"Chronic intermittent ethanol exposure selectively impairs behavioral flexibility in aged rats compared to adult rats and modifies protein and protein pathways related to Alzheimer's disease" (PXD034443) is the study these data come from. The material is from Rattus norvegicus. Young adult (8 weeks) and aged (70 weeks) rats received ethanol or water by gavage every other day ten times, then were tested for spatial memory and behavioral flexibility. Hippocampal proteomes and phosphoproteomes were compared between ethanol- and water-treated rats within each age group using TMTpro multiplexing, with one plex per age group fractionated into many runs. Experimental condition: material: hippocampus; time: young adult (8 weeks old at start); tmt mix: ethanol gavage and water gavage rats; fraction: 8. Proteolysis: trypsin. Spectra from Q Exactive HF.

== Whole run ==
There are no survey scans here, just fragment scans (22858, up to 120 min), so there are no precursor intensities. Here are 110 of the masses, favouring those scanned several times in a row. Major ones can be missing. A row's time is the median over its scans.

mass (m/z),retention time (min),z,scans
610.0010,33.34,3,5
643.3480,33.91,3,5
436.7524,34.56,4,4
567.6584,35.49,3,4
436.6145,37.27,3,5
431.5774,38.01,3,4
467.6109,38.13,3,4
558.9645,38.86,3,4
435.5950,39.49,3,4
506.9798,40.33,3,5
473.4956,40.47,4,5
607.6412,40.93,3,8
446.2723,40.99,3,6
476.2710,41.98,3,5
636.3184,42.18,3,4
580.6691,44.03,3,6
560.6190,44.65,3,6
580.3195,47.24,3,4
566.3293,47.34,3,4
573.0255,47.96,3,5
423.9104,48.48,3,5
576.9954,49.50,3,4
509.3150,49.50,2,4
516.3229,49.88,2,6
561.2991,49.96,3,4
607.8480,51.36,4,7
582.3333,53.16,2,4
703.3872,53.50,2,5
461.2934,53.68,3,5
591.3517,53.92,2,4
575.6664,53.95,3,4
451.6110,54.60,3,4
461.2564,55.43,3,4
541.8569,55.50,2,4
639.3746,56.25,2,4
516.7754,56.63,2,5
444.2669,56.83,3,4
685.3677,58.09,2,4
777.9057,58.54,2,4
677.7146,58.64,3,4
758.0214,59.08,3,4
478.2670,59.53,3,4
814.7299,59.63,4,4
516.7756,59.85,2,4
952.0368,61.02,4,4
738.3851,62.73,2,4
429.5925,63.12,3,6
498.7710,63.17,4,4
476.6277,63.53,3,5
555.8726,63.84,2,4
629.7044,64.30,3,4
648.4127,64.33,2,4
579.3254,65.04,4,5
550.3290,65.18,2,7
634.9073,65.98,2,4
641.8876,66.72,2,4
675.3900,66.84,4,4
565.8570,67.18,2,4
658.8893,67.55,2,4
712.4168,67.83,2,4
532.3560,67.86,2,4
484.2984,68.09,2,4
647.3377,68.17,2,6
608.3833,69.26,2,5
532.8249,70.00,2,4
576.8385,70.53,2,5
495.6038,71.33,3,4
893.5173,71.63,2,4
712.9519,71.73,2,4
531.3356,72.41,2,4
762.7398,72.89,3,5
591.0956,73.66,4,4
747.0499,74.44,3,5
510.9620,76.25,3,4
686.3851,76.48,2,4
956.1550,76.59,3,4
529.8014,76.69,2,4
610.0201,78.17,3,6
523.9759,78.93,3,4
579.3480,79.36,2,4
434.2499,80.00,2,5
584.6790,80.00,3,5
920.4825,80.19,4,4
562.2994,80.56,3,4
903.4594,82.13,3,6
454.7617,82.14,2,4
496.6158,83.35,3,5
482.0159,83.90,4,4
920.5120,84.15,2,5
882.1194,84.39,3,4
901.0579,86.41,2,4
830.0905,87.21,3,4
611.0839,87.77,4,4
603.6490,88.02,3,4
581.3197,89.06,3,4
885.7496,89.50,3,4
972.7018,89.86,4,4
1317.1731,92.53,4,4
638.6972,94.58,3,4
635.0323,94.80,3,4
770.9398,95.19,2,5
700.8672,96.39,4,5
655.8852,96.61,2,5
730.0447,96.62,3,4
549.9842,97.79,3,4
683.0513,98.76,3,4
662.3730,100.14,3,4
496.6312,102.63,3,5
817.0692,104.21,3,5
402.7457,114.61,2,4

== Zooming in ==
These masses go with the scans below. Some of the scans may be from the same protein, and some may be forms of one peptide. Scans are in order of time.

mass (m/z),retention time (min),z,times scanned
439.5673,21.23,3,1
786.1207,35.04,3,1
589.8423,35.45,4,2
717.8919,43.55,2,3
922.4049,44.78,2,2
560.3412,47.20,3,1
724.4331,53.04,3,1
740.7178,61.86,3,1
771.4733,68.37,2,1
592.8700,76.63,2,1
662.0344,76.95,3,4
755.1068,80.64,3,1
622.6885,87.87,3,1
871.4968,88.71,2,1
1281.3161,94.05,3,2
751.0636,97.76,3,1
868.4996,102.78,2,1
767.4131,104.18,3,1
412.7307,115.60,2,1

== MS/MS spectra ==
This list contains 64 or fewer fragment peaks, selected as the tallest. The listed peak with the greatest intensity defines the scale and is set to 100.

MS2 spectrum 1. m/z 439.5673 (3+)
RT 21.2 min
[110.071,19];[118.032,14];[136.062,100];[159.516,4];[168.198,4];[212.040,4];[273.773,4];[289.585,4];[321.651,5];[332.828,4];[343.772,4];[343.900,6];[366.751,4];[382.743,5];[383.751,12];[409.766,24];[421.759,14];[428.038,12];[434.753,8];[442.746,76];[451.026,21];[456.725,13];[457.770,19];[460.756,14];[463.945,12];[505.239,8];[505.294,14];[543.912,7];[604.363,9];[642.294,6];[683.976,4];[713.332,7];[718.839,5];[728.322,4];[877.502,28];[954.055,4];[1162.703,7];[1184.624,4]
Putative peptide: (tmtpro)-EAVAHESNR
Est. probability: 90%
From: Gamma-soluble NSF attachment protein (Napg, A6IXL2)
Peak labels:
| m/z | ion |
|---|---|
| 110.071 | immonium H |
| 505.294 | b2 |
| 604.363 | b3 |
| 505.239 | y4 |
| 713.332 | y6 |
| 642.294 | y5 |
| 321.651 | y5++ |

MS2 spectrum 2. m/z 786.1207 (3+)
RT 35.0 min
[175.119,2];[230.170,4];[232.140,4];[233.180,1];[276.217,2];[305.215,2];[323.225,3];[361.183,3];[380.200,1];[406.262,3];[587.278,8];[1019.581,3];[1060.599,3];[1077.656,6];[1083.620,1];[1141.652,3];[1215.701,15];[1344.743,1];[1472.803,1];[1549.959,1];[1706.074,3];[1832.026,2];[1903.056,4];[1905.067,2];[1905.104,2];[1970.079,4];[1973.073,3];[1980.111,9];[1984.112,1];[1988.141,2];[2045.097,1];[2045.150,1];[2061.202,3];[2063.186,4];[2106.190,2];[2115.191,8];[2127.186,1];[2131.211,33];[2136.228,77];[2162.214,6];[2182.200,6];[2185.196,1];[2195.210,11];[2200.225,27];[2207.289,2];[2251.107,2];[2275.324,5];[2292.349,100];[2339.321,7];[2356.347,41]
Putative peptide: (tmtpro)-M(ox)K(tmtpro)QEPVK(tmtpro)PEEGR
Est. probability: 90%
From: Transforming protein RhoA (Rhoa, P61589)
Peak labels:
| m/z | ion |
|---|---|
| 2356.347 | precursor |
| 1215.701 | y8 |
| 587.278 | y5 |
| 1077.656 | b4-CH4SO |
| 232.140 | y2 |
| 1019.581 | y6 |
| 1141.652 | b4 |
| 1706.074 | b7-CH4SO |
| 361.183 | y3 |
| 1905.104 | y11 |
| 305.215 | tag ion |
| 175.119 | y1 |
| 1344.743 | y9 |
| 1472.803 | y10 |

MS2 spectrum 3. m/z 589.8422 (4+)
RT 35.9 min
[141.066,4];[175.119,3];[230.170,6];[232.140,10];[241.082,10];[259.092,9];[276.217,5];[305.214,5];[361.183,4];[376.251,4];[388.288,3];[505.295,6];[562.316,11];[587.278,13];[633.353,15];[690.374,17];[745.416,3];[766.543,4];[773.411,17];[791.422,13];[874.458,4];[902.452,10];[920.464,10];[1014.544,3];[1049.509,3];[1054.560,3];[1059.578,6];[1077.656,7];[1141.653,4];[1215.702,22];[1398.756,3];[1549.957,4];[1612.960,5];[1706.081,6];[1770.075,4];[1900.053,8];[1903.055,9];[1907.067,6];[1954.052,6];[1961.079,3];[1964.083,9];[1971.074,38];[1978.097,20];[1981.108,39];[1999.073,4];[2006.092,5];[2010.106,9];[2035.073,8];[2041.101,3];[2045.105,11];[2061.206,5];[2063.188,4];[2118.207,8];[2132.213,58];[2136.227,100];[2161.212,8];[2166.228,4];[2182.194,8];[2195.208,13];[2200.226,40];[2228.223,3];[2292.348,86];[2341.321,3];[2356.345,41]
The same neutral mass as scan 2, in a different charge state. Recurring here: scan 2's b4, y1, y2, y3, y5 and y8.
Putative peptide: (tmtpro)-M(ox)K(tmtpro)QEPVK(tmtpro)PEEGR
Est. probability: 90%
From: Transforming protein RhoA (Rhoa, P61589)
Peak labels:
| m/z | ion |
|---|---|
| 2356.345 | precursor |
| 1215.702 | y8 |
| 587.278 | y5 |
| 232.140 | y2 |
| 1077.656 | b4-CH4SO |
| 1706.081 | b7-CH4SO |
| 2061.206 | b10-CH4SO |
| 305.214 | tag ion |
| 361.183 | y3 |
| 1770.075 | b7 |
| 1141.653 | b4 |
| 175.119 | y1 |

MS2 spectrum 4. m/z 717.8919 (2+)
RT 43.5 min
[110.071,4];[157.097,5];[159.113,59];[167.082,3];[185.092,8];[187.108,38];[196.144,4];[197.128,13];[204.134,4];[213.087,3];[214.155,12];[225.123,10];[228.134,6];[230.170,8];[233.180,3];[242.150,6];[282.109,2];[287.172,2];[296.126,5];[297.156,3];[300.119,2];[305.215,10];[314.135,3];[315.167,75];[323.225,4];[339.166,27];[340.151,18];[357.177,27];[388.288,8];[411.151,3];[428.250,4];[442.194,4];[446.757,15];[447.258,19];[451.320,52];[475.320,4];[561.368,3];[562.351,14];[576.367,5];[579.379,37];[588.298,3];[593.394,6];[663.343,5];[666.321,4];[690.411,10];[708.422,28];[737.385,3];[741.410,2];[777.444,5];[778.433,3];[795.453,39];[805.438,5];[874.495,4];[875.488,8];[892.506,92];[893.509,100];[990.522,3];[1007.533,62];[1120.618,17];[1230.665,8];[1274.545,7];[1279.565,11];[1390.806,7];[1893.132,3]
Putative peptide: SVQIDPSEQK(tmtpro)
Est. probability: 99%
From: Ankyrin repeat and sterile alpha motif domain-containing protein 1B (Anks1b, P0C6S7)
Peak labels:
| m/z | ion |
|---|---|
| 893.509 | y5 13C |
| 892.506 | y5 |
| 315.167 | b3 |
| 1007.533 | y6 |
| 159.113 | a2 |
| 451.320 | y1 |
| 795.453 | y4 |
| 187.108 | b2 |
| 579.379 | y2 |
| 708.422 | y3 |
| 357.177 | QID internal |
| 1120.618 | y7 |
| 446.757 | y5++ |
| 562.351 | y2-NH3 |
| 214.155 | QI-CO internal |
| 305.215 | tag ion |
| 690.411 | y3-H2O |
| 1230.665 | y8-H2O |
| 185.092 | PS internal |
| 875.488 | y5-NH3 |
| 242.150 | QI internal |
| 228.134 | VQ internal |
| 296.126 | PSE-H2O internal |
| 777.444 | y4-H2O |
| 157.097 | PS-CO internal |
| 428.250 | b4 |
| 874.495 | y5-H2O |
| 442.194 | PSEQ internal |
| 778.433 | y4-NH3 |
| 314.135 | PSE internal |
| 561.368 | y2-H2O |
| 213.087 | DP internal |
| 297.156 | b3-H2O |
| 167.082 | PS-H2O internal |
| 282.109 | DPS-H2O internal |
| 300.119 | DPS internal |
| 287.172 | a3 |

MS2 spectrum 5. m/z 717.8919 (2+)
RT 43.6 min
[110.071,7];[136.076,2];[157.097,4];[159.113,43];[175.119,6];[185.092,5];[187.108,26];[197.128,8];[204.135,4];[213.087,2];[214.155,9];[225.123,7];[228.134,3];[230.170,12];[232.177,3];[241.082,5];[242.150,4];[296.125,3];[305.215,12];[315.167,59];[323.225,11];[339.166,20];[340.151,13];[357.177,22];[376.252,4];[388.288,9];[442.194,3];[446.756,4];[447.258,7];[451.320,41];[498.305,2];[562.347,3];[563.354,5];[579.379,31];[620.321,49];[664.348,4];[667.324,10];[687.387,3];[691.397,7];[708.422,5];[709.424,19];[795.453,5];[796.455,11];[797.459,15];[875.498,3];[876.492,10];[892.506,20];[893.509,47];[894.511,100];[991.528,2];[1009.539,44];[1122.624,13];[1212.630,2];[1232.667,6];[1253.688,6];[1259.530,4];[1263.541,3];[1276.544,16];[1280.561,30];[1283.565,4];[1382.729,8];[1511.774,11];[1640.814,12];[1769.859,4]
The same precursor as scan 4 and at about the same time. The peaks in common include that scan's b2, b3, y1, y2, y3, y4, y5 and y5++.
Putative peptide: SVQIDPSEQK(tmtpro)
Est. probability: 99%
From: Ankyrin repeat and sterile alpha motif domain-containing protein 1B (Anks1b, P0C6S7)
Peak labels:
| m/z | ion |
|---|---|
| 315.167 | b3 |
| 159.113 | a2 |
| 451.320 | y1 |
| 579.379 | y2 |
| 187.108 | b2 |
| 357.177 | QID internal |
| 892.506 | y5 |
| 305.215 | tag ion |
| 691.397 | y3-NH3 |
| 795.453 | y4 |
| 708.422 | y3 |
| 446.756 | y5++ |
| 562.347 | y2-NH3 |
| 442.194 | PSEQ internal |

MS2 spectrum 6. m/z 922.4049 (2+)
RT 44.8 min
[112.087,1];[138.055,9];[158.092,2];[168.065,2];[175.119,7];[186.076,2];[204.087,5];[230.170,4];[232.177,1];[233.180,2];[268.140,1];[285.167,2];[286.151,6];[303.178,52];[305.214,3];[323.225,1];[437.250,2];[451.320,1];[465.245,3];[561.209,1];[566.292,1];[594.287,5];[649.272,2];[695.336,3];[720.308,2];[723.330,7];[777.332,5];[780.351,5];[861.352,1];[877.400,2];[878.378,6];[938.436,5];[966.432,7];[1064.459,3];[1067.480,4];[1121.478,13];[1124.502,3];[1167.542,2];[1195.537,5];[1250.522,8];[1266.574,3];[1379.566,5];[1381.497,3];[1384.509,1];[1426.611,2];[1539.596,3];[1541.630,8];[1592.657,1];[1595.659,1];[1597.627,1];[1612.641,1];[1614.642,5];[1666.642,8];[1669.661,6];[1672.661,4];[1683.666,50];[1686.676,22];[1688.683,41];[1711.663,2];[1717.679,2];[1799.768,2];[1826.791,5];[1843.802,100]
Putative peptide: (tmtpro)-C(cam)EEGWTGAAC(cam)DQR
Est. probability: 99%
From: Teneurin-2 (Tenm2, Q9R1K2)
Peak labels:
| m/z | ion |
|---|---|
| 1843.802 | precursor |
| 303.178 | y2 |
| 1121.478 | y10 |
| 1541.630 | b11 |
| 1250.522 | y11 |
| 175.119 | y1 |
| 966.432 | b5 |
| 723.330 | b3 |
| 878.378 | y8 |
| 286.151 | y2-NH3 |
| 780.351 | b4 |
| 938.436 | a5 |
| 1195.537 | b8 |
| 777.332 | y7 |
| 594.287 | b2 |
| 1379.566 | y12 |
| 1067.480 | b6 |
| 465.245 | b1 |
| 1124.502 | b7 |
| 305.214 | tag ion |
| 695.336 | a3 |
| 1266.574 | b9 |
| 1064.459 | y9 |
| 285.167 | y2-H2O |
| 1167.542 | a8 |
| 720.308 | y6 |
| 1426.611 | b10 |
| 437.250 | a1 |
| 649.272 | y5 |
| 158.092 | y1-NH3 |
| 561.209 | y4-NH3 |
| 112.087 | immonium R-NH3 |
| 861.352 | y8-NH3 |
| 566.292 | a2 |

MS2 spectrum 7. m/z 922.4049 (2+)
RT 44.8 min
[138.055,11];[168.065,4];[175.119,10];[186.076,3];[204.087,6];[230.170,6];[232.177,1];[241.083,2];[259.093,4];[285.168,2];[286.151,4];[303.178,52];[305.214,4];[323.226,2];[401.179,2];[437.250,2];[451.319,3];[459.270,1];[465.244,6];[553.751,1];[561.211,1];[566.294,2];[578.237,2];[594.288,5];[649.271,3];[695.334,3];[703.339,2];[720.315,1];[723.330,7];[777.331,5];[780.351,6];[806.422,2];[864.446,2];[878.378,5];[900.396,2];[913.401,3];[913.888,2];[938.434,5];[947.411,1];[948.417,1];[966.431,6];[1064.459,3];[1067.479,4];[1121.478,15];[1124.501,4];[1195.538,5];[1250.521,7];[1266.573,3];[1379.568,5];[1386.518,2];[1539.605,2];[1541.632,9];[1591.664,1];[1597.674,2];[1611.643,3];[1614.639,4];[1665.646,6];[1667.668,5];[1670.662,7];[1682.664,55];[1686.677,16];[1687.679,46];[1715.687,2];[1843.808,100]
Same precursor as scan 6 and at about the same time. Shared peaks include that scan's y5, y6, y7, y8, y9, y10, y11 and y12.
Putative peptide: (tmtpro)-C(cam)EEGWTGAAC(cam)DQR
Est. probability: 99%
From: Teneurin-2 (Tenm2, Q9R1K2)
Peak labels:
| m/z | ion |
|---|---|
| 1843.808 | precursor |
| 303.178 | y2 |
| 1121.478 | y10 |
| 175.119 | y1 |
| 1541.632 | b11 |
| 1250.521 | y11 |
| 723.330 | b3 |
| 465.244 | b1 |
| 966.431 | b5 |
| 780.351 | b4 |
| 878.378 | y8 |
| 777.331 | y7 |
| 938.434 | a5 |
| 594.288 | b2 |
| 1195.538 | b8 |
| 1379.568 | y12 |
| 286.151 | y2-NH3 |
| 1124.501 | b7 |
| 305.214 | tag ion |
| 1067.479 | b6 |
| 1266.573 | b9 |
| 913.401 | precursor-H2O++ |
| 1064.459 | y9 |
| 695.334 | a3 |
| 649.271 | y5 |
| 437.250 | a1 |
| 913.888 | precursor-NH3++ |
| 566.294 | a2 |
| 285.168 | y2-H2O |
| 401.179 | y3-NH3 |
| 578.237 | y4 |
| 720.315 | y6 |
| 948.417 | b5-H2O |
| 561.211 | y4-NH3 |

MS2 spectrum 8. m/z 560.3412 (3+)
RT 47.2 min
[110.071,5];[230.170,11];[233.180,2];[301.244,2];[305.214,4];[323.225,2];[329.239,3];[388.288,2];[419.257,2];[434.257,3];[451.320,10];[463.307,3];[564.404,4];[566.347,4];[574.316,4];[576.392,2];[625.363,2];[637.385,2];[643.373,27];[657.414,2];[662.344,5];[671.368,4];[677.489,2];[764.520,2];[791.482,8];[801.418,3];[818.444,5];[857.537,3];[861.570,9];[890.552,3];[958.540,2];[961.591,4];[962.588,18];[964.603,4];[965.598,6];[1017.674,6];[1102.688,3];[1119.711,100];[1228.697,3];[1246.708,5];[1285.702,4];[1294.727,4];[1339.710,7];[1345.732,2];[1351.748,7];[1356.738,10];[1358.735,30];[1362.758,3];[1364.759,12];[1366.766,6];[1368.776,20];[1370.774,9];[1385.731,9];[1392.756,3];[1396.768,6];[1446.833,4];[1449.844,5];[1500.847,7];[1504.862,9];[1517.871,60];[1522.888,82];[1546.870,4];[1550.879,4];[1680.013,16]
Putative peptide: (tmtpro)-NQDRPSLLK(tmtpro)
Est. probability: 90%
From: Ceramide synthase 2 (Cers2, Q3T1K1)
Peak labels:
| m/z | ion |
|---|---|
| 451.320 | y1 |
| 861.570 | y5 |
| 1017.674 | y6 |
| 818.444 | b4 |
| 662.344 | b3 |
| 564.404 | y2 |
| 305.214 | tag ion |
| 801.418 | b4-NH3 |
| 1228.697 | b8 |
| 419.257 | b1 |
| 764.520 | y4 |
| 677.489 | y3 |

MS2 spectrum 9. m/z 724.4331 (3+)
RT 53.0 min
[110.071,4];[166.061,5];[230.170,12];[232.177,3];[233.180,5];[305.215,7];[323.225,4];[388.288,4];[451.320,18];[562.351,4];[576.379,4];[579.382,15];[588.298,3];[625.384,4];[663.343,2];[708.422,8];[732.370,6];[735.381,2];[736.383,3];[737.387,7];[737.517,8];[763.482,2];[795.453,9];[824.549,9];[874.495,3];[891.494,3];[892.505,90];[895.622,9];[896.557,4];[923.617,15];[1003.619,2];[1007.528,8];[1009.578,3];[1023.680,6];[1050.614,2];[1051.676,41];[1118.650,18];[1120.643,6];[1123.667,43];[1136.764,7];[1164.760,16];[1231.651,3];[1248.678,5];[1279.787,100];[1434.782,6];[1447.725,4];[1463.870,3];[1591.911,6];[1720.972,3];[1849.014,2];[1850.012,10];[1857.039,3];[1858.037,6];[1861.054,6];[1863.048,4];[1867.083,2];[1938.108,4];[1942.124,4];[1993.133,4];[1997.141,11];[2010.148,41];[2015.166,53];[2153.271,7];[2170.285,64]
Compared with scan 4, the neutral mass is about 736.51 Da heavier. Shared peaks include that scan's y1, y2, y3, y4, y5 and y6. Moved by the same mass: that scan's b2 to 923.617 (b3 here), b3 to 1051.676 (b4 here), b4 to 1164.760 (b5 here).
Putative peptide: (tmtpro)-K(tmtpro)SVQIDPSEQK(tmtpro)
Est. probability: 99%
From: Ankyrin repeat and sterile alpha motif domain-containing protein 1B (Anks1b, P0C6S7)
Peak labels:
| m/z | ion |
|---|---|
| 1279.787 | b6 |
| 892.505 | y5 |
| 1051.676 | b4 |
| 451.320 | y1 |
| 1164.760 | b5 |
| 923.617 | b3 |
| 579.382 | y2 |
| 795.453 | y4 |
| 824.549 | b2 |
| 895.622 | a3 |
| 708.422 | y3 |
| 737.517 | b1 |
| 1007.528 | y6 |
| 305.215 | tag ion |
| 1136.764 | a5 |
| 1434.782 | y10 |
| 1023.680 | a4 |
| 1248.678 | y8 |
| 562.351 | y2-NH3 |
| 1463.870 | b8 |
| 1720.972 | b10 |
| 1231.651 | y8-NH3 |
| 874.495 | y5-H2O |

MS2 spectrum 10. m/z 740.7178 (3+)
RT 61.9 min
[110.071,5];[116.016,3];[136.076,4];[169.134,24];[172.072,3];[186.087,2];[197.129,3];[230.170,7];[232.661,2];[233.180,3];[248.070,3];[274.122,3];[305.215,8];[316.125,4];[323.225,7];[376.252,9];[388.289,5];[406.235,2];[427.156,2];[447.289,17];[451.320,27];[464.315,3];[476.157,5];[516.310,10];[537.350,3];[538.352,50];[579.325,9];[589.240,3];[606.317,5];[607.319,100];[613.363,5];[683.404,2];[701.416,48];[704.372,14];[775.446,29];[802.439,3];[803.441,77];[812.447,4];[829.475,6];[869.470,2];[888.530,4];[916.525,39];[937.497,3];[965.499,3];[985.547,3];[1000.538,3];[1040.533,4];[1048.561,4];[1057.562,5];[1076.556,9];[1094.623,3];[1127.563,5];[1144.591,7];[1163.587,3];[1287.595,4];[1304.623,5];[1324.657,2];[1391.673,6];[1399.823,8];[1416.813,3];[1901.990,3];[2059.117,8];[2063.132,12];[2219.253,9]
Putative peptide: (tmtpro)-AAC(cam)PVLC(cam)SGNGQYSK(tmtpro)
Est. probability: 99%
From: Teneurin-2 (Tenm2, Q9R1K2)
Peak labels:
| m/z | ion |
|---|---|
| 607.319 | b3 |
| 803.441 | b5 |
| 538.352 | y2 |
| 701.416 | y3 |
| 916.525 | b6 |
| 775.446 | a5 |
| 451.320 | y1 |
| 169.134 | PV-CO internal |
| 447.289 | b2 |
| 704.372 | b4 |
| 376.252 | b1 |
| 579.325 | a3 |
| 1076.556 | b7 |
| 305.215 | tag ion |
| 1144.591 | y8 |
| 1391.673 | b11 |
| 829.475 | y4 |
| 1304.623 | y9 |
| 1057.562 | y7 |
| 1127.563 | y8-NH3 |
| 888.530 | a6 |
| 1287.595 | y9-NH3 |
| 136.076 | immonium Y |
| 1040.533 | y7-NH3 |
| 812.447 | y4-NH3 |
| 316.125 | SGNG internal |
| 1048.561 | a7 |
| 1000.538 | y6 |
| 197.129 | PV internal |
| 274.122 | LC(cam) internal |
| 248.070 | C(cam)S internal |
| 1163.587 | b8 |
| 172.072 | GN internal |
| 869.470 | y5-NH3 |
| 406.235 | y4-H2O++ |
| 186.087 | GQ internal |
| 683.404 | y3-H2O |

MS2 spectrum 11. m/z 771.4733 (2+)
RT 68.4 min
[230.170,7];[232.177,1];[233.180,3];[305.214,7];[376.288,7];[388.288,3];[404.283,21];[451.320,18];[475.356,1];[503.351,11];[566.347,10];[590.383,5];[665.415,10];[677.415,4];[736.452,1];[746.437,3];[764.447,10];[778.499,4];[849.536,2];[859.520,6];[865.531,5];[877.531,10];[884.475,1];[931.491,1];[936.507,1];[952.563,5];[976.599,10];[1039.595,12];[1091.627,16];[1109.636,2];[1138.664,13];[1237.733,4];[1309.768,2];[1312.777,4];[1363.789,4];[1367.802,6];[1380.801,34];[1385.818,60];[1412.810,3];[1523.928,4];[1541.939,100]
Putative peptide: (tmtpro)-VVSSSIVDK(tmtpro)
Est. probability: 99%
From: 26S proteasome regulatory subunit 10B (Psmc6, A6KDZ6)
Peak labels:
| m/z | ion |
|---|---|
| 1541.939 | precursor |
| 404.283 | b1 |
| 451.320 | y1 |
| 1091.627 | b8 |
| 1138.664 | y8 |
| 1039.595 | y7 |
| 503.351 | b2 |
| 566.347 | y2 |
| 665.415 | y3 |
| 976.599 | b7 |
| 877.531 | b6 |
| 764.447 | b5 |
| 305.214 | tag ion |
| 376.288 | a1 |
| 859.520 | b6-H2O |
| 952.563 | y6 |
| 590.383 | b3 |
| 865.531 | y5 |
| 677.415 | b4 |
| 778.499 | y4 |
| 746.437 | b5-H2O |
| 849.536 | a6 |
| 475.356 | a2 |
| 736.452 | a5 |

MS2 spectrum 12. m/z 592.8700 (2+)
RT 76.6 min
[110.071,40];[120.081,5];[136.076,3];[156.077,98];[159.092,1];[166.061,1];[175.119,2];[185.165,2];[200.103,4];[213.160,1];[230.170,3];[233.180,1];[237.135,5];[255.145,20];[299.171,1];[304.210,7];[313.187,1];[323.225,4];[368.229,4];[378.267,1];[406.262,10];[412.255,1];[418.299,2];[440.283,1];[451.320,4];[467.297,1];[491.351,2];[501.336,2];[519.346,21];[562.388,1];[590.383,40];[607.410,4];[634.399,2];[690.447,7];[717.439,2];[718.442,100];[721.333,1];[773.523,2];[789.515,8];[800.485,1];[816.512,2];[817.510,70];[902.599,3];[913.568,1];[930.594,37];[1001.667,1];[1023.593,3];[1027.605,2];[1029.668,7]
Putative peptide: (tmtpro)-TIAQVLVH
Est. probability: 99%
From: Gamma-soluble NSF attachment protein (Napg, A6IXL2)
Peak labels:
| m/z | ion |
|---|---|
| 718.442 | b4 |
| 156.077 | y1 |
| 817.510 | b5 |
| 590.383 | b3 |
| 110.071 | immonium H |
| 930.594 | b6 |
| 519.346 | b2 |
| 255.145 | y2 |
| 406.262 | b1 |
| 789.515 | a5 |
| 690.447 | a4 |
| 1029.668 | b7 |
| 237.135 | y2-H2O |
| 200.103 | AQ internal |
| 368.229 | y3 |
| 902.599 | a6 |
| 491.351 | a2 |
| 501.336 | b2-H2O |
| 185.165 | VL-CO internal |
| 213.160 | VL internal |
| 440.283 | QVLV internal |
| 1001.667 | a7 |
| 412.255 | IAQV internal |
| 299.171 | AQV internal |
| 562.388 | a3 |
| 800.485 | b5-NH3 |
| 467.297 | y4 |
| 913.568 | b6-NH3 |
| 313.187 | IAQ internal |
| 378.267 | a1 |

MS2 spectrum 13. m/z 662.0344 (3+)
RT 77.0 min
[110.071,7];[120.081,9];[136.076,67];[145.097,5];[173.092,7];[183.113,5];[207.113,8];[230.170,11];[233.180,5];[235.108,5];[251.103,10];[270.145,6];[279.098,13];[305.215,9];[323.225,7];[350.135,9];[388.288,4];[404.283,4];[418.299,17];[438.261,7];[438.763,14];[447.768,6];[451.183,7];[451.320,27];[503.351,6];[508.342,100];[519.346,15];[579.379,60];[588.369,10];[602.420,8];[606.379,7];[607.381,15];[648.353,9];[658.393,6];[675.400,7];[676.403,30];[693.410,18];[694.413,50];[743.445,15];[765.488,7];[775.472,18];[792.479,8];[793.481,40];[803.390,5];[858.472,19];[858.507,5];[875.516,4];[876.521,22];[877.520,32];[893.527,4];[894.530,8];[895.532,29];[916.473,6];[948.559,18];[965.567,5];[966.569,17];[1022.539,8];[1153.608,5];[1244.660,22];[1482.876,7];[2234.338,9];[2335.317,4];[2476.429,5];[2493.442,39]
Putative peptide: (tmtpro)-LTSSVTAYDYAGK(tmtpro)
Est. probability: 98%
From: Cytochrome c oxidase subunit 7A2-like, mitochondrial (Cox7a2l_predicted, A6H9M3)
Peak labels:
| m/z | ion |
|---|---|
| 508.342 | y2 |
| 136.076 | immonium Y |
| 579.379 | y3 |
| 451.320 | y1 |
| 693.410 | b4 |
| 418.299 | b1 |
| 519.346 | b2 |
| 588.369 | b3-H2O |
| 305.215 | tag ion |
| 350.135 | AYD internal |
| 792.479 | b5 |
| 451.183 | TAYD internal |
| 675.400 | b4-H2O |
| 606.379 | b3 |
| 893.527 | b6 |
| 875.516 | b6-H2O |

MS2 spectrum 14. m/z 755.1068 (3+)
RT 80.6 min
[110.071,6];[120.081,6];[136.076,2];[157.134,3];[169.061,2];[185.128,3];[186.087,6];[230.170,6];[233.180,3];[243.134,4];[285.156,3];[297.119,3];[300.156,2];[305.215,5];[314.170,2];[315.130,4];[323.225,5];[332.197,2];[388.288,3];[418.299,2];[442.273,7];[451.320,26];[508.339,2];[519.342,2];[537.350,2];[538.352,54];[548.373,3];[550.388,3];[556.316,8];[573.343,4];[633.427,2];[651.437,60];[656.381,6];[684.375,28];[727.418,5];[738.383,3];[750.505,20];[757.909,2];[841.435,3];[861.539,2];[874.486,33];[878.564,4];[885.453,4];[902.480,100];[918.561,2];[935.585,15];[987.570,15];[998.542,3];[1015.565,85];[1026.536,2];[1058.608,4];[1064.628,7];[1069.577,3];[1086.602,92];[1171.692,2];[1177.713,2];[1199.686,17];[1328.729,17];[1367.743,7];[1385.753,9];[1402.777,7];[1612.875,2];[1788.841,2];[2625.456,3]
Putative peptide: (tmtpro)-HNQAFLALEGQVISK(tmtpro)
Est. probability: 99%
From: Teneurin-2 (Tenm2, Q9R1K2)
Peak labels:
| m/z | ion |
|---|---|
| 902.480 | b5 |
| 1086.602 | b7 |
| 1015.565 | b6 |
| 651.437 | y3 |
| 538.352 | y2 |
| 874.486 | a5 |
| 684.375 | b3 |
| 451.320 | y1 |
| 750.505 | y4 |
| 1199.686 | b8 |
| 1328.729 | b9 |
| 935.585 | y6 |
| 987.570 | a6 |
| 1385.753 | b10 |
| 556.316 | b2 |
| 442.273 | b1 |
| 1367.743 | b10-H2O |
| 1064.628 | y7 |
| 186.087 | GQ internal |
| 110.071 | immonium H |
| 656.381 | a3 |
| 120.081 | immonium F |
| 305.215 | tag ion |
| 243.134 | LE internal |
| 1058.608 | a7 |
| 878.564 | y5 |
| 315.130 | EGQ internal |
| 885.453 | b5-NH3 |
| 297.119 | EGQ-H2O internal |
| 185.128 | LA internal |
| 1069.577 | b7-NH3 |
| 157.134 | LA-CO internal |
| 285.156 | GQV internal |
| 738.383 | b4-NH3 |
| 998.542 | b6-NH3 |
| 1171.692 | a8 |
| 918.561 | y6-NH3 |
| 1177.713 | y8 |
| 314.170 | ALE internal |
| 861.539 | y5-NH3 |
| 633.427 | y3-H2O |
| 332.197 | AFL internal |
| 1612.875 | b12 |
| 300.156 | LEG internal |

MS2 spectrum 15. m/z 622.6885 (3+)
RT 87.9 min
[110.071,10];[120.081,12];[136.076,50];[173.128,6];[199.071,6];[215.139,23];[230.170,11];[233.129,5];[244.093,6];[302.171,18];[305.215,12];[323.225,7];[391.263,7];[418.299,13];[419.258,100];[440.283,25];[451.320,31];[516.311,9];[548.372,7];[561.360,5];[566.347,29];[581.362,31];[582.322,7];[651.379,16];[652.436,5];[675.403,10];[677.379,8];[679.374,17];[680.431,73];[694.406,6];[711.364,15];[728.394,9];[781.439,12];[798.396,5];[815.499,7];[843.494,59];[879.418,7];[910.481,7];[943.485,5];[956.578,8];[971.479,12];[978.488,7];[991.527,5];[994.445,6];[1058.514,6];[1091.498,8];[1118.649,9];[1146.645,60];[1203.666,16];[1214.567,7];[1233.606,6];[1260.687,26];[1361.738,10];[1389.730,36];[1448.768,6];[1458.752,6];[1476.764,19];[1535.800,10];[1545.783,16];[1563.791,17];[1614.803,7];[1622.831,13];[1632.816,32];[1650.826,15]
Putative peptide: (tmtpro)-LYVYIESQDK(tmtpro)
Est. probability: 99%
From: Vacuolar protein sorting-associated protein 53 homolog (Vps53, A6HGU5)
Peak labels:
| m/z | ion |
|---|---|
| 680.431 | b3 |
| 843.494 | b4 |
| 136.076 | immonium Y |
| 451.320 | y1 |
| 581.362 | b2 |
| 566.347 | y2 |
| 418.299 | b1 |
| 305.215 | tag ion |
| 781.439 | y4 |
| 677.379 | y3-NH3 |
| 956.578 | b5 |
| 910.481 | y5 |
| 815.499 | a4 |
| 694.406 | y3 |
| 1448.768 | y9 |
| 652.436 | a3 |

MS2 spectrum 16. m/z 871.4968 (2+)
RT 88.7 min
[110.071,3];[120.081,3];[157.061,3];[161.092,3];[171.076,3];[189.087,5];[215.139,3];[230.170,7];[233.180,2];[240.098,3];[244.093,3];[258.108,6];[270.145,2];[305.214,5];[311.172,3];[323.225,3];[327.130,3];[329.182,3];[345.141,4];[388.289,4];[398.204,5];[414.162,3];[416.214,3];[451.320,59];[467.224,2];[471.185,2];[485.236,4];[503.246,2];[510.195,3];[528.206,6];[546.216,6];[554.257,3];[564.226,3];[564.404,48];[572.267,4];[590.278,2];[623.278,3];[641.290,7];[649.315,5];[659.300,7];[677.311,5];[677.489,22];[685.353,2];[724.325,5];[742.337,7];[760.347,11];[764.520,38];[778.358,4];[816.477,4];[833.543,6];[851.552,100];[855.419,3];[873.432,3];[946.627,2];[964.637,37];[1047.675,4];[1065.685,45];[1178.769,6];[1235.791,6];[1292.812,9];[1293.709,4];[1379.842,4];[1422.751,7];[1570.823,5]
Putative peptide: TSSSSGGLTISSLLK(tmtpro)
Est. probability: 99%
From: Vacuolar protein sorting-associated protein 53 homolog (Vps53, A6HGU5)
Peak labels:
| m/z | ion |
|---|---|
| 851.552 | y5 |
| 451.320 | y1 |
| 564.404 | y2 |
| 1065.685 | y7 |
| 764.520 | y4 |
| 964.637 | y6 |
| 677.489 | y3 |
| 760.347 | b9-H2O |
| 1292.812 | y10 |
| 659.300 | b8-H2O |
| 1235.791 | y9 |
| 1178.769 | y8 |
| 546.216 | b7-H2O |
| 833.543 | y5-H2O |
| 258.108 | b3-H2O |
| 305.214 | tag ion |
| 649.315 | a8 |
| 677.311 | b8 |
| 189.087 | b2 |
| 345.141 | b4-H2O |
| 778.358 | b9 |
| 1047.675 | y7-H2O |
| 1379.842 | y11 |
| 171.076 | b2-H2O |
| 873.432 | b10-H2O |
| 215.139 | LT internal |
| 161.092 | a2 |
| 329.182 | GGLT internal |
| 564.226 | b7 |
| 946.627 | y6-H2O |

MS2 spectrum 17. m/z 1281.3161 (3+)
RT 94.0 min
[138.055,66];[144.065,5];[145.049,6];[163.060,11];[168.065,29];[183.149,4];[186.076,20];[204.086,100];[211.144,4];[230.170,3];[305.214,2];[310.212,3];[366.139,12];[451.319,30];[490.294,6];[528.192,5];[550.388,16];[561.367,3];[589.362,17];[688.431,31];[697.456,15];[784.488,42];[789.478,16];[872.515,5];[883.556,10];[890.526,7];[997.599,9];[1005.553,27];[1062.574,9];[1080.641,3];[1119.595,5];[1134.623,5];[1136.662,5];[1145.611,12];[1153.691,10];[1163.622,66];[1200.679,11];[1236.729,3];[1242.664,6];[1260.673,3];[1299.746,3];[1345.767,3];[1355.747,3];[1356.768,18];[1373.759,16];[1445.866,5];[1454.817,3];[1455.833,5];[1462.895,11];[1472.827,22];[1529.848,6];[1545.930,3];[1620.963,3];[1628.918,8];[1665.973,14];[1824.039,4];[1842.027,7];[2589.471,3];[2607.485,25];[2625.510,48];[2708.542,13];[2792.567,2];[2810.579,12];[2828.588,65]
Putative peptide: (tmtpro)-GQVVTTDGTPLVGVN(HexNAc2Hex5)VSFVK(tmtpro)
Est. probability: 90%
From: Teneurin-2 (Tenm2, Q9R1K2)
Peak labels:
| m/z | ion |
|---|---|
| 204.086 | HexNAc oxonium |
| 138.055 | HexNAc fragment oxonium |
| 1163.622 | b9 |
| 2828.588 | Y1 |
| 2625.510 | Y0 |
| 784.488 | y4 |
| 688.431 | b4 |
| 451.319 | y1 |
| 168.065 | HexNAc-2H2O oxonium |
| 1005.553 | b7 |
| 1472.827 | b12 |
| 186.076 | HexNAc-H2O oxonium |
| 589.362 | b3 |
| 789.478 | b5 |
| 550.388 | y2 |
| 1373.759 | b11 |
| 697.456 | y3 |
| 1145.611 | b9-H2O |
| 366.139 | HexHexNAc oxonium |
| 1462.895 | y11 |
| 1153.691 | y8 |
| 883.556 | y5 |
| 1062.574 | b8 |
| 997.599 | y6 |
| 1628.918 | b14 |
| 890.526 | b6 |
| 1842.027 | b16 |
| 490.294 | b2 |
| 1529.848 | b13 |
| 1242.664 | b10-H2O |
| 528.192 | Hex2HexNAc oxonium |
| 1445.866 | y11-NH3 |
| 1136.662 | y8-NH3 |
| 144.065 | HexNAc fragment oxonium |
| 872.515 | b6-H2O |
| 1455.833 | b12-H2O 13C |
| 211.144 | PL internal |
| 183.149 | PL-CO internal |
| 1620.963 | y13 |
| 1454.817 | b12-H2O |
| 1345.767 | a11 |
| 1260.673 | b10 |
| 1355.747 | b11-H2O |
| 310.212 | PLV internal |
| 1545.930 | y12-H2O |
| 561.367 | a3 |
| 305.214 | tag ion |

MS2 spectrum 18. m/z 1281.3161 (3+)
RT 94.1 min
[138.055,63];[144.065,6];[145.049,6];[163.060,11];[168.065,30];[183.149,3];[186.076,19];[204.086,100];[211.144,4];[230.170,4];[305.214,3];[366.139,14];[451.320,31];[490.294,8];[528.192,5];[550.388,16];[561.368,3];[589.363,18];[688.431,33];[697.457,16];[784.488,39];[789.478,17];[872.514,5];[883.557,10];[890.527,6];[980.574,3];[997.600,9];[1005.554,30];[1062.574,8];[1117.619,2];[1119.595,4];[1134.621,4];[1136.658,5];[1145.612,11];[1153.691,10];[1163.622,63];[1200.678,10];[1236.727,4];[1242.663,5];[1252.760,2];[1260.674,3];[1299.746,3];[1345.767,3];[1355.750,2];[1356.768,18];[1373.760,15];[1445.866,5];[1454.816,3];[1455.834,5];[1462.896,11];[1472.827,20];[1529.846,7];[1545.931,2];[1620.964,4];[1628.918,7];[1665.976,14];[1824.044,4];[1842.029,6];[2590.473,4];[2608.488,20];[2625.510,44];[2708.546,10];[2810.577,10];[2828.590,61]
Putative peptide: (tmtpro)-GQVVTTDGTPLVGVN(HexNAc2Hex5)VSFVK(tmtpro)
Est. probability: 90%
From: Teneurin-2 (Tenm2, Q9R1K2)
Peak labels:
| m/z | ion |
|---|---|
| 204.086 | HexNAc oxonium |
| 1163.622 | b9 |
| 138.055 | HexNAc fragment oxonium |
| 2828.590 | Y1 |
| 2625.510 | Y0 |
| 784.488 | y4 |
| 688.431 | b4 |
| 451.320 | y1 |
| 168.065 | HexNAc-2H2O oxonium |
| 1005.554 | b7 |
| 1472.827 | b12 |
| 186.076 | HexNAc-H2O oxonium |
| 589.363 | b3 |
| 789.478 | b5 |
| 550.388 | y2 |
| 697.457 | y3 |
| 1373.760 | b11 |
| 366.139 | HexHexNAc oxonium |
| 1145.612 | b9-H2O |
| 1462.896 | y11 |
| 883.557 | y5 |
| 1153.691 | y8 |
| 997.600 | y6 |
| 1062.574 | b8 |
| 490.294 | b2 |
| 1628.918 | b14 |
| 1529.846 | b13 |
| 890.527 | b6 |
| 1842.029 | b16 |
| 144.065 | HexNAc fragment oxonium |
| 1136.658 | y8-NH3 |
| 872.514 | b6-H2O |
| 528.192 | Hex2HexNAc oxonium |
| 1445.866 | y11-NH3 |
| 1242.663 | b10-H2O |
| 211.144 | PL internal |
| 1620.964 | y13 |
| 1454.816 | b12-H2O |
| 561.368 | a3 |
| 183.149 | PL-CO internal |
| 1345.767 | a11 |
| 305.214 | tag ion |
| 980.574 | y6-NH3 |
| 1260.674 | b10 |
| 1355.750 | b11-H2O |
| 1252.760 | y9 |
| 1545.931 | y12-H2O |

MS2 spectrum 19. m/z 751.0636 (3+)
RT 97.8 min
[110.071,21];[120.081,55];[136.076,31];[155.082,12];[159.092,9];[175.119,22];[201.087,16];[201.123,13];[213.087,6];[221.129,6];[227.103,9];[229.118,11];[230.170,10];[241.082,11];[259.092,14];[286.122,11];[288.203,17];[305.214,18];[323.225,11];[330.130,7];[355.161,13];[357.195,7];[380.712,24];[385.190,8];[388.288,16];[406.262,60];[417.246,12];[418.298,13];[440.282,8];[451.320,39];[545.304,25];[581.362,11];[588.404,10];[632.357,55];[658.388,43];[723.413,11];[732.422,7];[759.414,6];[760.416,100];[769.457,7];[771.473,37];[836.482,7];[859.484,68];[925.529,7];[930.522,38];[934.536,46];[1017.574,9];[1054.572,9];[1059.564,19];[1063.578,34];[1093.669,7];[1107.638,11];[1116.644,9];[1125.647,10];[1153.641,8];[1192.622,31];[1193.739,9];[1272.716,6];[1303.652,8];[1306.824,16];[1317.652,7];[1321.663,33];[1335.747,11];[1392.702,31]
Putative peptide: (tmtpro)-TPEQVAEEEYLLQELR
Est. probability: 99%
From: DNA methyltransferase 1-associated protein 1 (Dmap1, F7FQE3)
Peak labels:
| m/z | ion |
|---|---|
| 760.416 | b4 |
| 859.484 | b5 |
| 406.262 | b1 |
| 632.357 | b3 |
| 934.536 | y7 |
| 658.388 | y5 |
| 930.522 | b6 |
| 771.473 | y6 |
| 1063.578 | y8 |
| 1321.663 | y10 |
| 1192.622 | y9 |
| 1392.702 | y11 |
| 136.076 | immonium Y |
| 545.304 | y4 |
| 175.119 | y1 |
| 1059.564 | b7 |
| 305.214 | tag ion |
| 288.203 | y2 |
| 201.087 | AE internal |
| 259.092 | EE internal |
| 355.161 | PEQ internal |
| 417.246 | y3 |
| 241.082 | EE-H2O internal |
| 227.103 | PE internal |
| 1303.652 | y10-H2O |
| 732.422 | a4 |
| 1317.652 | b9 |
| 330.130 | AEE internal |

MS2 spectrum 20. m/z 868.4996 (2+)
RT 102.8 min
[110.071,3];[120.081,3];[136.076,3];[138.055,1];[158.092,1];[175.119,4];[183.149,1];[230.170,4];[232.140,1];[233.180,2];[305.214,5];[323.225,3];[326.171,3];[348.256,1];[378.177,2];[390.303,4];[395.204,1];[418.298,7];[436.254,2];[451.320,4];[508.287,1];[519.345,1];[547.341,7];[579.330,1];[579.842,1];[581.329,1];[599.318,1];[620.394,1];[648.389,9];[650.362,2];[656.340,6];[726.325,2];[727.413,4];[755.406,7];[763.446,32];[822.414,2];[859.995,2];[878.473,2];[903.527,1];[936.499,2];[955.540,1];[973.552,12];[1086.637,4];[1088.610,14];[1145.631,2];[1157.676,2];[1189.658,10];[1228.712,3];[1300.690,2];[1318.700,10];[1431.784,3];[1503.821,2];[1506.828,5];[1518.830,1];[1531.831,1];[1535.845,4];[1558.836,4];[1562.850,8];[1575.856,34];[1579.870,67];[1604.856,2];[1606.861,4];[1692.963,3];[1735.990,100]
Putative peptide: (tmtpro)-LETPLDLAALYGR
Est. probability: 99%
From: Ankyrin repeat and sterile alpha motif domain-containing protein 1B (Anks1b, P0C6S7)
Peak labels:
| m/z | ion |
|---|---|
| 1735.990 | precursor |
| 763.446 | y7 |
| 1088.610 | y10 |
| 973.552 | b6 |
| 1318.700 | y12 |
| 1189.658 | y11 |
| 648.389 | b3 |
| 418.298 | b1 |
| 547.341 | b2 |
| 305.214 | tag ion |
| 1086.637 | b7 |
| 175.119 | y1 |
| 390.303 | a1 |
| 326.171 | PLD internal |
| 1228.712 | b9 |
| 136.076 | immonium Y |
| 878.473 | y8 |
| 1157.676 | b8 |
| 1300.690 | y12-H2O |
| 650.362 | y6 |
| 378.177 | y3-NH3 |
| 395.204 | y3 |
| 579.330 | y5 |
| 620.394 | a3 |
| 508.287 | y4 |
| 581.329 | PLDLAA internal |
| 955.540 | b6-H2O |
| 232.140 | y2 |
| 519.345 | a2 |
| 158.092 | y1-NH3 |

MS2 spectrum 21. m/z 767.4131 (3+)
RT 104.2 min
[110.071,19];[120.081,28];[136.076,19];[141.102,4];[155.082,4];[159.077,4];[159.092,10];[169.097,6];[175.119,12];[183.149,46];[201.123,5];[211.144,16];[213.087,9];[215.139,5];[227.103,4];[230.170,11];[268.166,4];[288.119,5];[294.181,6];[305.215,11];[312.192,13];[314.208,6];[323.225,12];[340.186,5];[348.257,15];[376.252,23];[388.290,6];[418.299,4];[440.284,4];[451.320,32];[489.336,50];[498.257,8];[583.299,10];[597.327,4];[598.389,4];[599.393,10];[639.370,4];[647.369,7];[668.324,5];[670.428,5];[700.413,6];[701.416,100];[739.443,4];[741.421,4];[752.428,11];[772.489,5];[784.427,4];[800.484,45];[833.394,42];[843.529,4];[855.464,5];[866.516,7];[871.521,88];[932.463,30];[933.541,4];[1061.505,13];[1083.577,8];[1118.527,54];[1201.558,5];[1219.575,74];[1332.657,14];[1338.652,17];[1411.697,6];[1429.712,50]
Putative peptide: (tmtpro)-ALPDVAPITGEVYSGFGFR
Est. probability: 99%
From: Laminin subunit alpha-5 (Lama5, F1MAN8)
Peak labels:
| m/z | ion |
|---|---|
| 701.416 | b4 |
| 871.521 | b6 |
| 1219.575 | y11 |
| 1118.527 | y10 |
| 489.336 | b2 |
| 1429.712 | y13 |
| 183.149 | LP-CO internal |
| 800.484 | b5 |
| 833.394 | y7 |
| 932.463 | y8 |
| 120.081 | immonium F |
| 376.252 | b1 |
| 136.076 | immonium Y |
| 211.144 | LP internal |
| 348.257 | a1 |
| 1332.657 | y12 |
| 312.192 | PIT internal |
| 1061.505 | y9 |
| 175.119 | y1 |
| 305.215 | tag ion |
| 583.299 | y5 |
| 213.087 | PD internal |
| 498.257 | PITGE internal |
| 1411.697 | y13-H2O |
| 294.181 | PIT-H2O internal |
| 169.097 | AP internal |
| 215.139 | IT internal |
| 288.119 | TGE internal |
| 1201.558 | y11-H2O |
| 772.489 | a5 |
| 843.529 | a6 |
| 141.102 | AP-CO internal |
| 159.077 | TG internal |
| 597.327 | PITGEV internal |
| 268.166 | VAP internal |

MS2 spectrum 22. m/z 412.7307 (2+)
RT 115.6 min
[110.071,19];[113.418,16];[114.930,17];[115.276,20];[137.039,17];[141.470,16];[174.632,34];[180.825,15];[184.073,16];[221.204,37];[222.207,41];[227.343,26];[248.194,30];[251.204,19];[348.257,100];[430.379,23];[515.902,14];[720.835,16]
Putative peptide: unidentified

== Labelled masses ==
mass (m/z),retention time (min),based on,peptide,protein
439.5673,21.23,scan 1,(tmtpro)-EAVAHESNR,Napg
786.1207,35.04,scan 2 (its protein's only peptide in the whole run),(tmtpro)-M(ox)K(tmtpro)QEPVK(tmtpro)PEEGR,Rhoa (rests on one peptide)
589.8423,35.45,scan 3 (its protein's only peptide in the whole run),(tmtpro)-M(ox)K(tmtpro)QEPVK(tmtpro)PEEGR,Rhoa (rests on one peptide)
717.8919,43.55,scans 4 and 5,SVQIDPSEQK(tmtpro),Anks1b
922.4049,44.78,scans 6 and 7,(tmtpro)-C(cam)EEGWTGAAC(cam)DQR,Tenm2
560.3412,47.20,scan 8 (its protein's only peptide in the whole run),(tmtpro)-NQDRPSLLK(tmtpro),Cers2 (rests on one peptide)
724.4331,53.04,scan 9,(tmtpro)-K(tmtpro)SVQIDPSEQK(tmtpro),Anks1b
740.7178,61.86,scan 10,(tmtpro)-AAC(cam)PVLC(cam)SGNGQYSK(tmtpro),Tenm2
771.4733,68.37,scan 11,(tmtpro)-VVSSSIVDK(tmtpro),Psmc6
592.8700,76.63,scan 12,(tmtpro)-TIAQVLVH,Napg
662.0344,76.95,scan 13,(tmtpro)-LTSSVTAYDYAGK(tmtpro),"Cytochrome c oxidase subunit 7A2-like, mitochondrial (A6H9M3)"
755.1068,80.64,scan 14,(tmtpro)-HNQAFLALEGQVISK(tmtpro),Tenm2
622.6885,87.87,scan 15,(tmtpro)-LYVYIESQDK(tmtpro),Vps53
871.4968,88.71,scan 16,TSSSSGGLTISSLLK(tmtpro),Vps53
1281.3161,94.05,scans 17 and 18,(tmtpro)-GQVVTTDGTPLVGVN(HexNAc2Hex5)VSFVK(tmtpro),Tenm2
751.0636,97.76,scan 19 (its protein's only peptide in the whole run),(tmtpro)-TPEQVAEEEYLLQELR,Dmap1 (rests on one peptide)
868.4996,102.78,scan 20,(tmtpro)-LETPLDLAALYGR,Anks1b
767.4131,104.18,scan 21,(tmtpro)-ALPDVAPITGEVYSGFGFR,Lama5
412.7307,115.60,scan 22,unknown,-

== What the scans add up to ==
- Scans 1 and 12: 2 peptides of Gamma-soluble NSF attachment protein (Napg, A6IXL2). These scans cover residues 61-69 and 197-204 of its 312 residues.
- Scans 4, 5, 9 and 20: 3 peptides of Ankyrin repeat and sterile alpha motif domain-containing protein 1B (Anks1b, P0C6S7). These scans cover residues 161-173 and 1222-1232 of its 1260 residues.
- Scans 6, 7, 10, 14, 17 and 18: 4 peptides of Teneurin-2 (Tenm2, Q9R1K2). These scans cover residues 605-619, 756-768, 934-953 and 2533-2547 of its 2774 residues.
- Scans 15 and 16: 2 peptides of Vacuolar protein sorting-associated protein 53 homolog (Vps53, A6HGU5). These scans cover residues 429-438 and 520-534 of its 832 residues.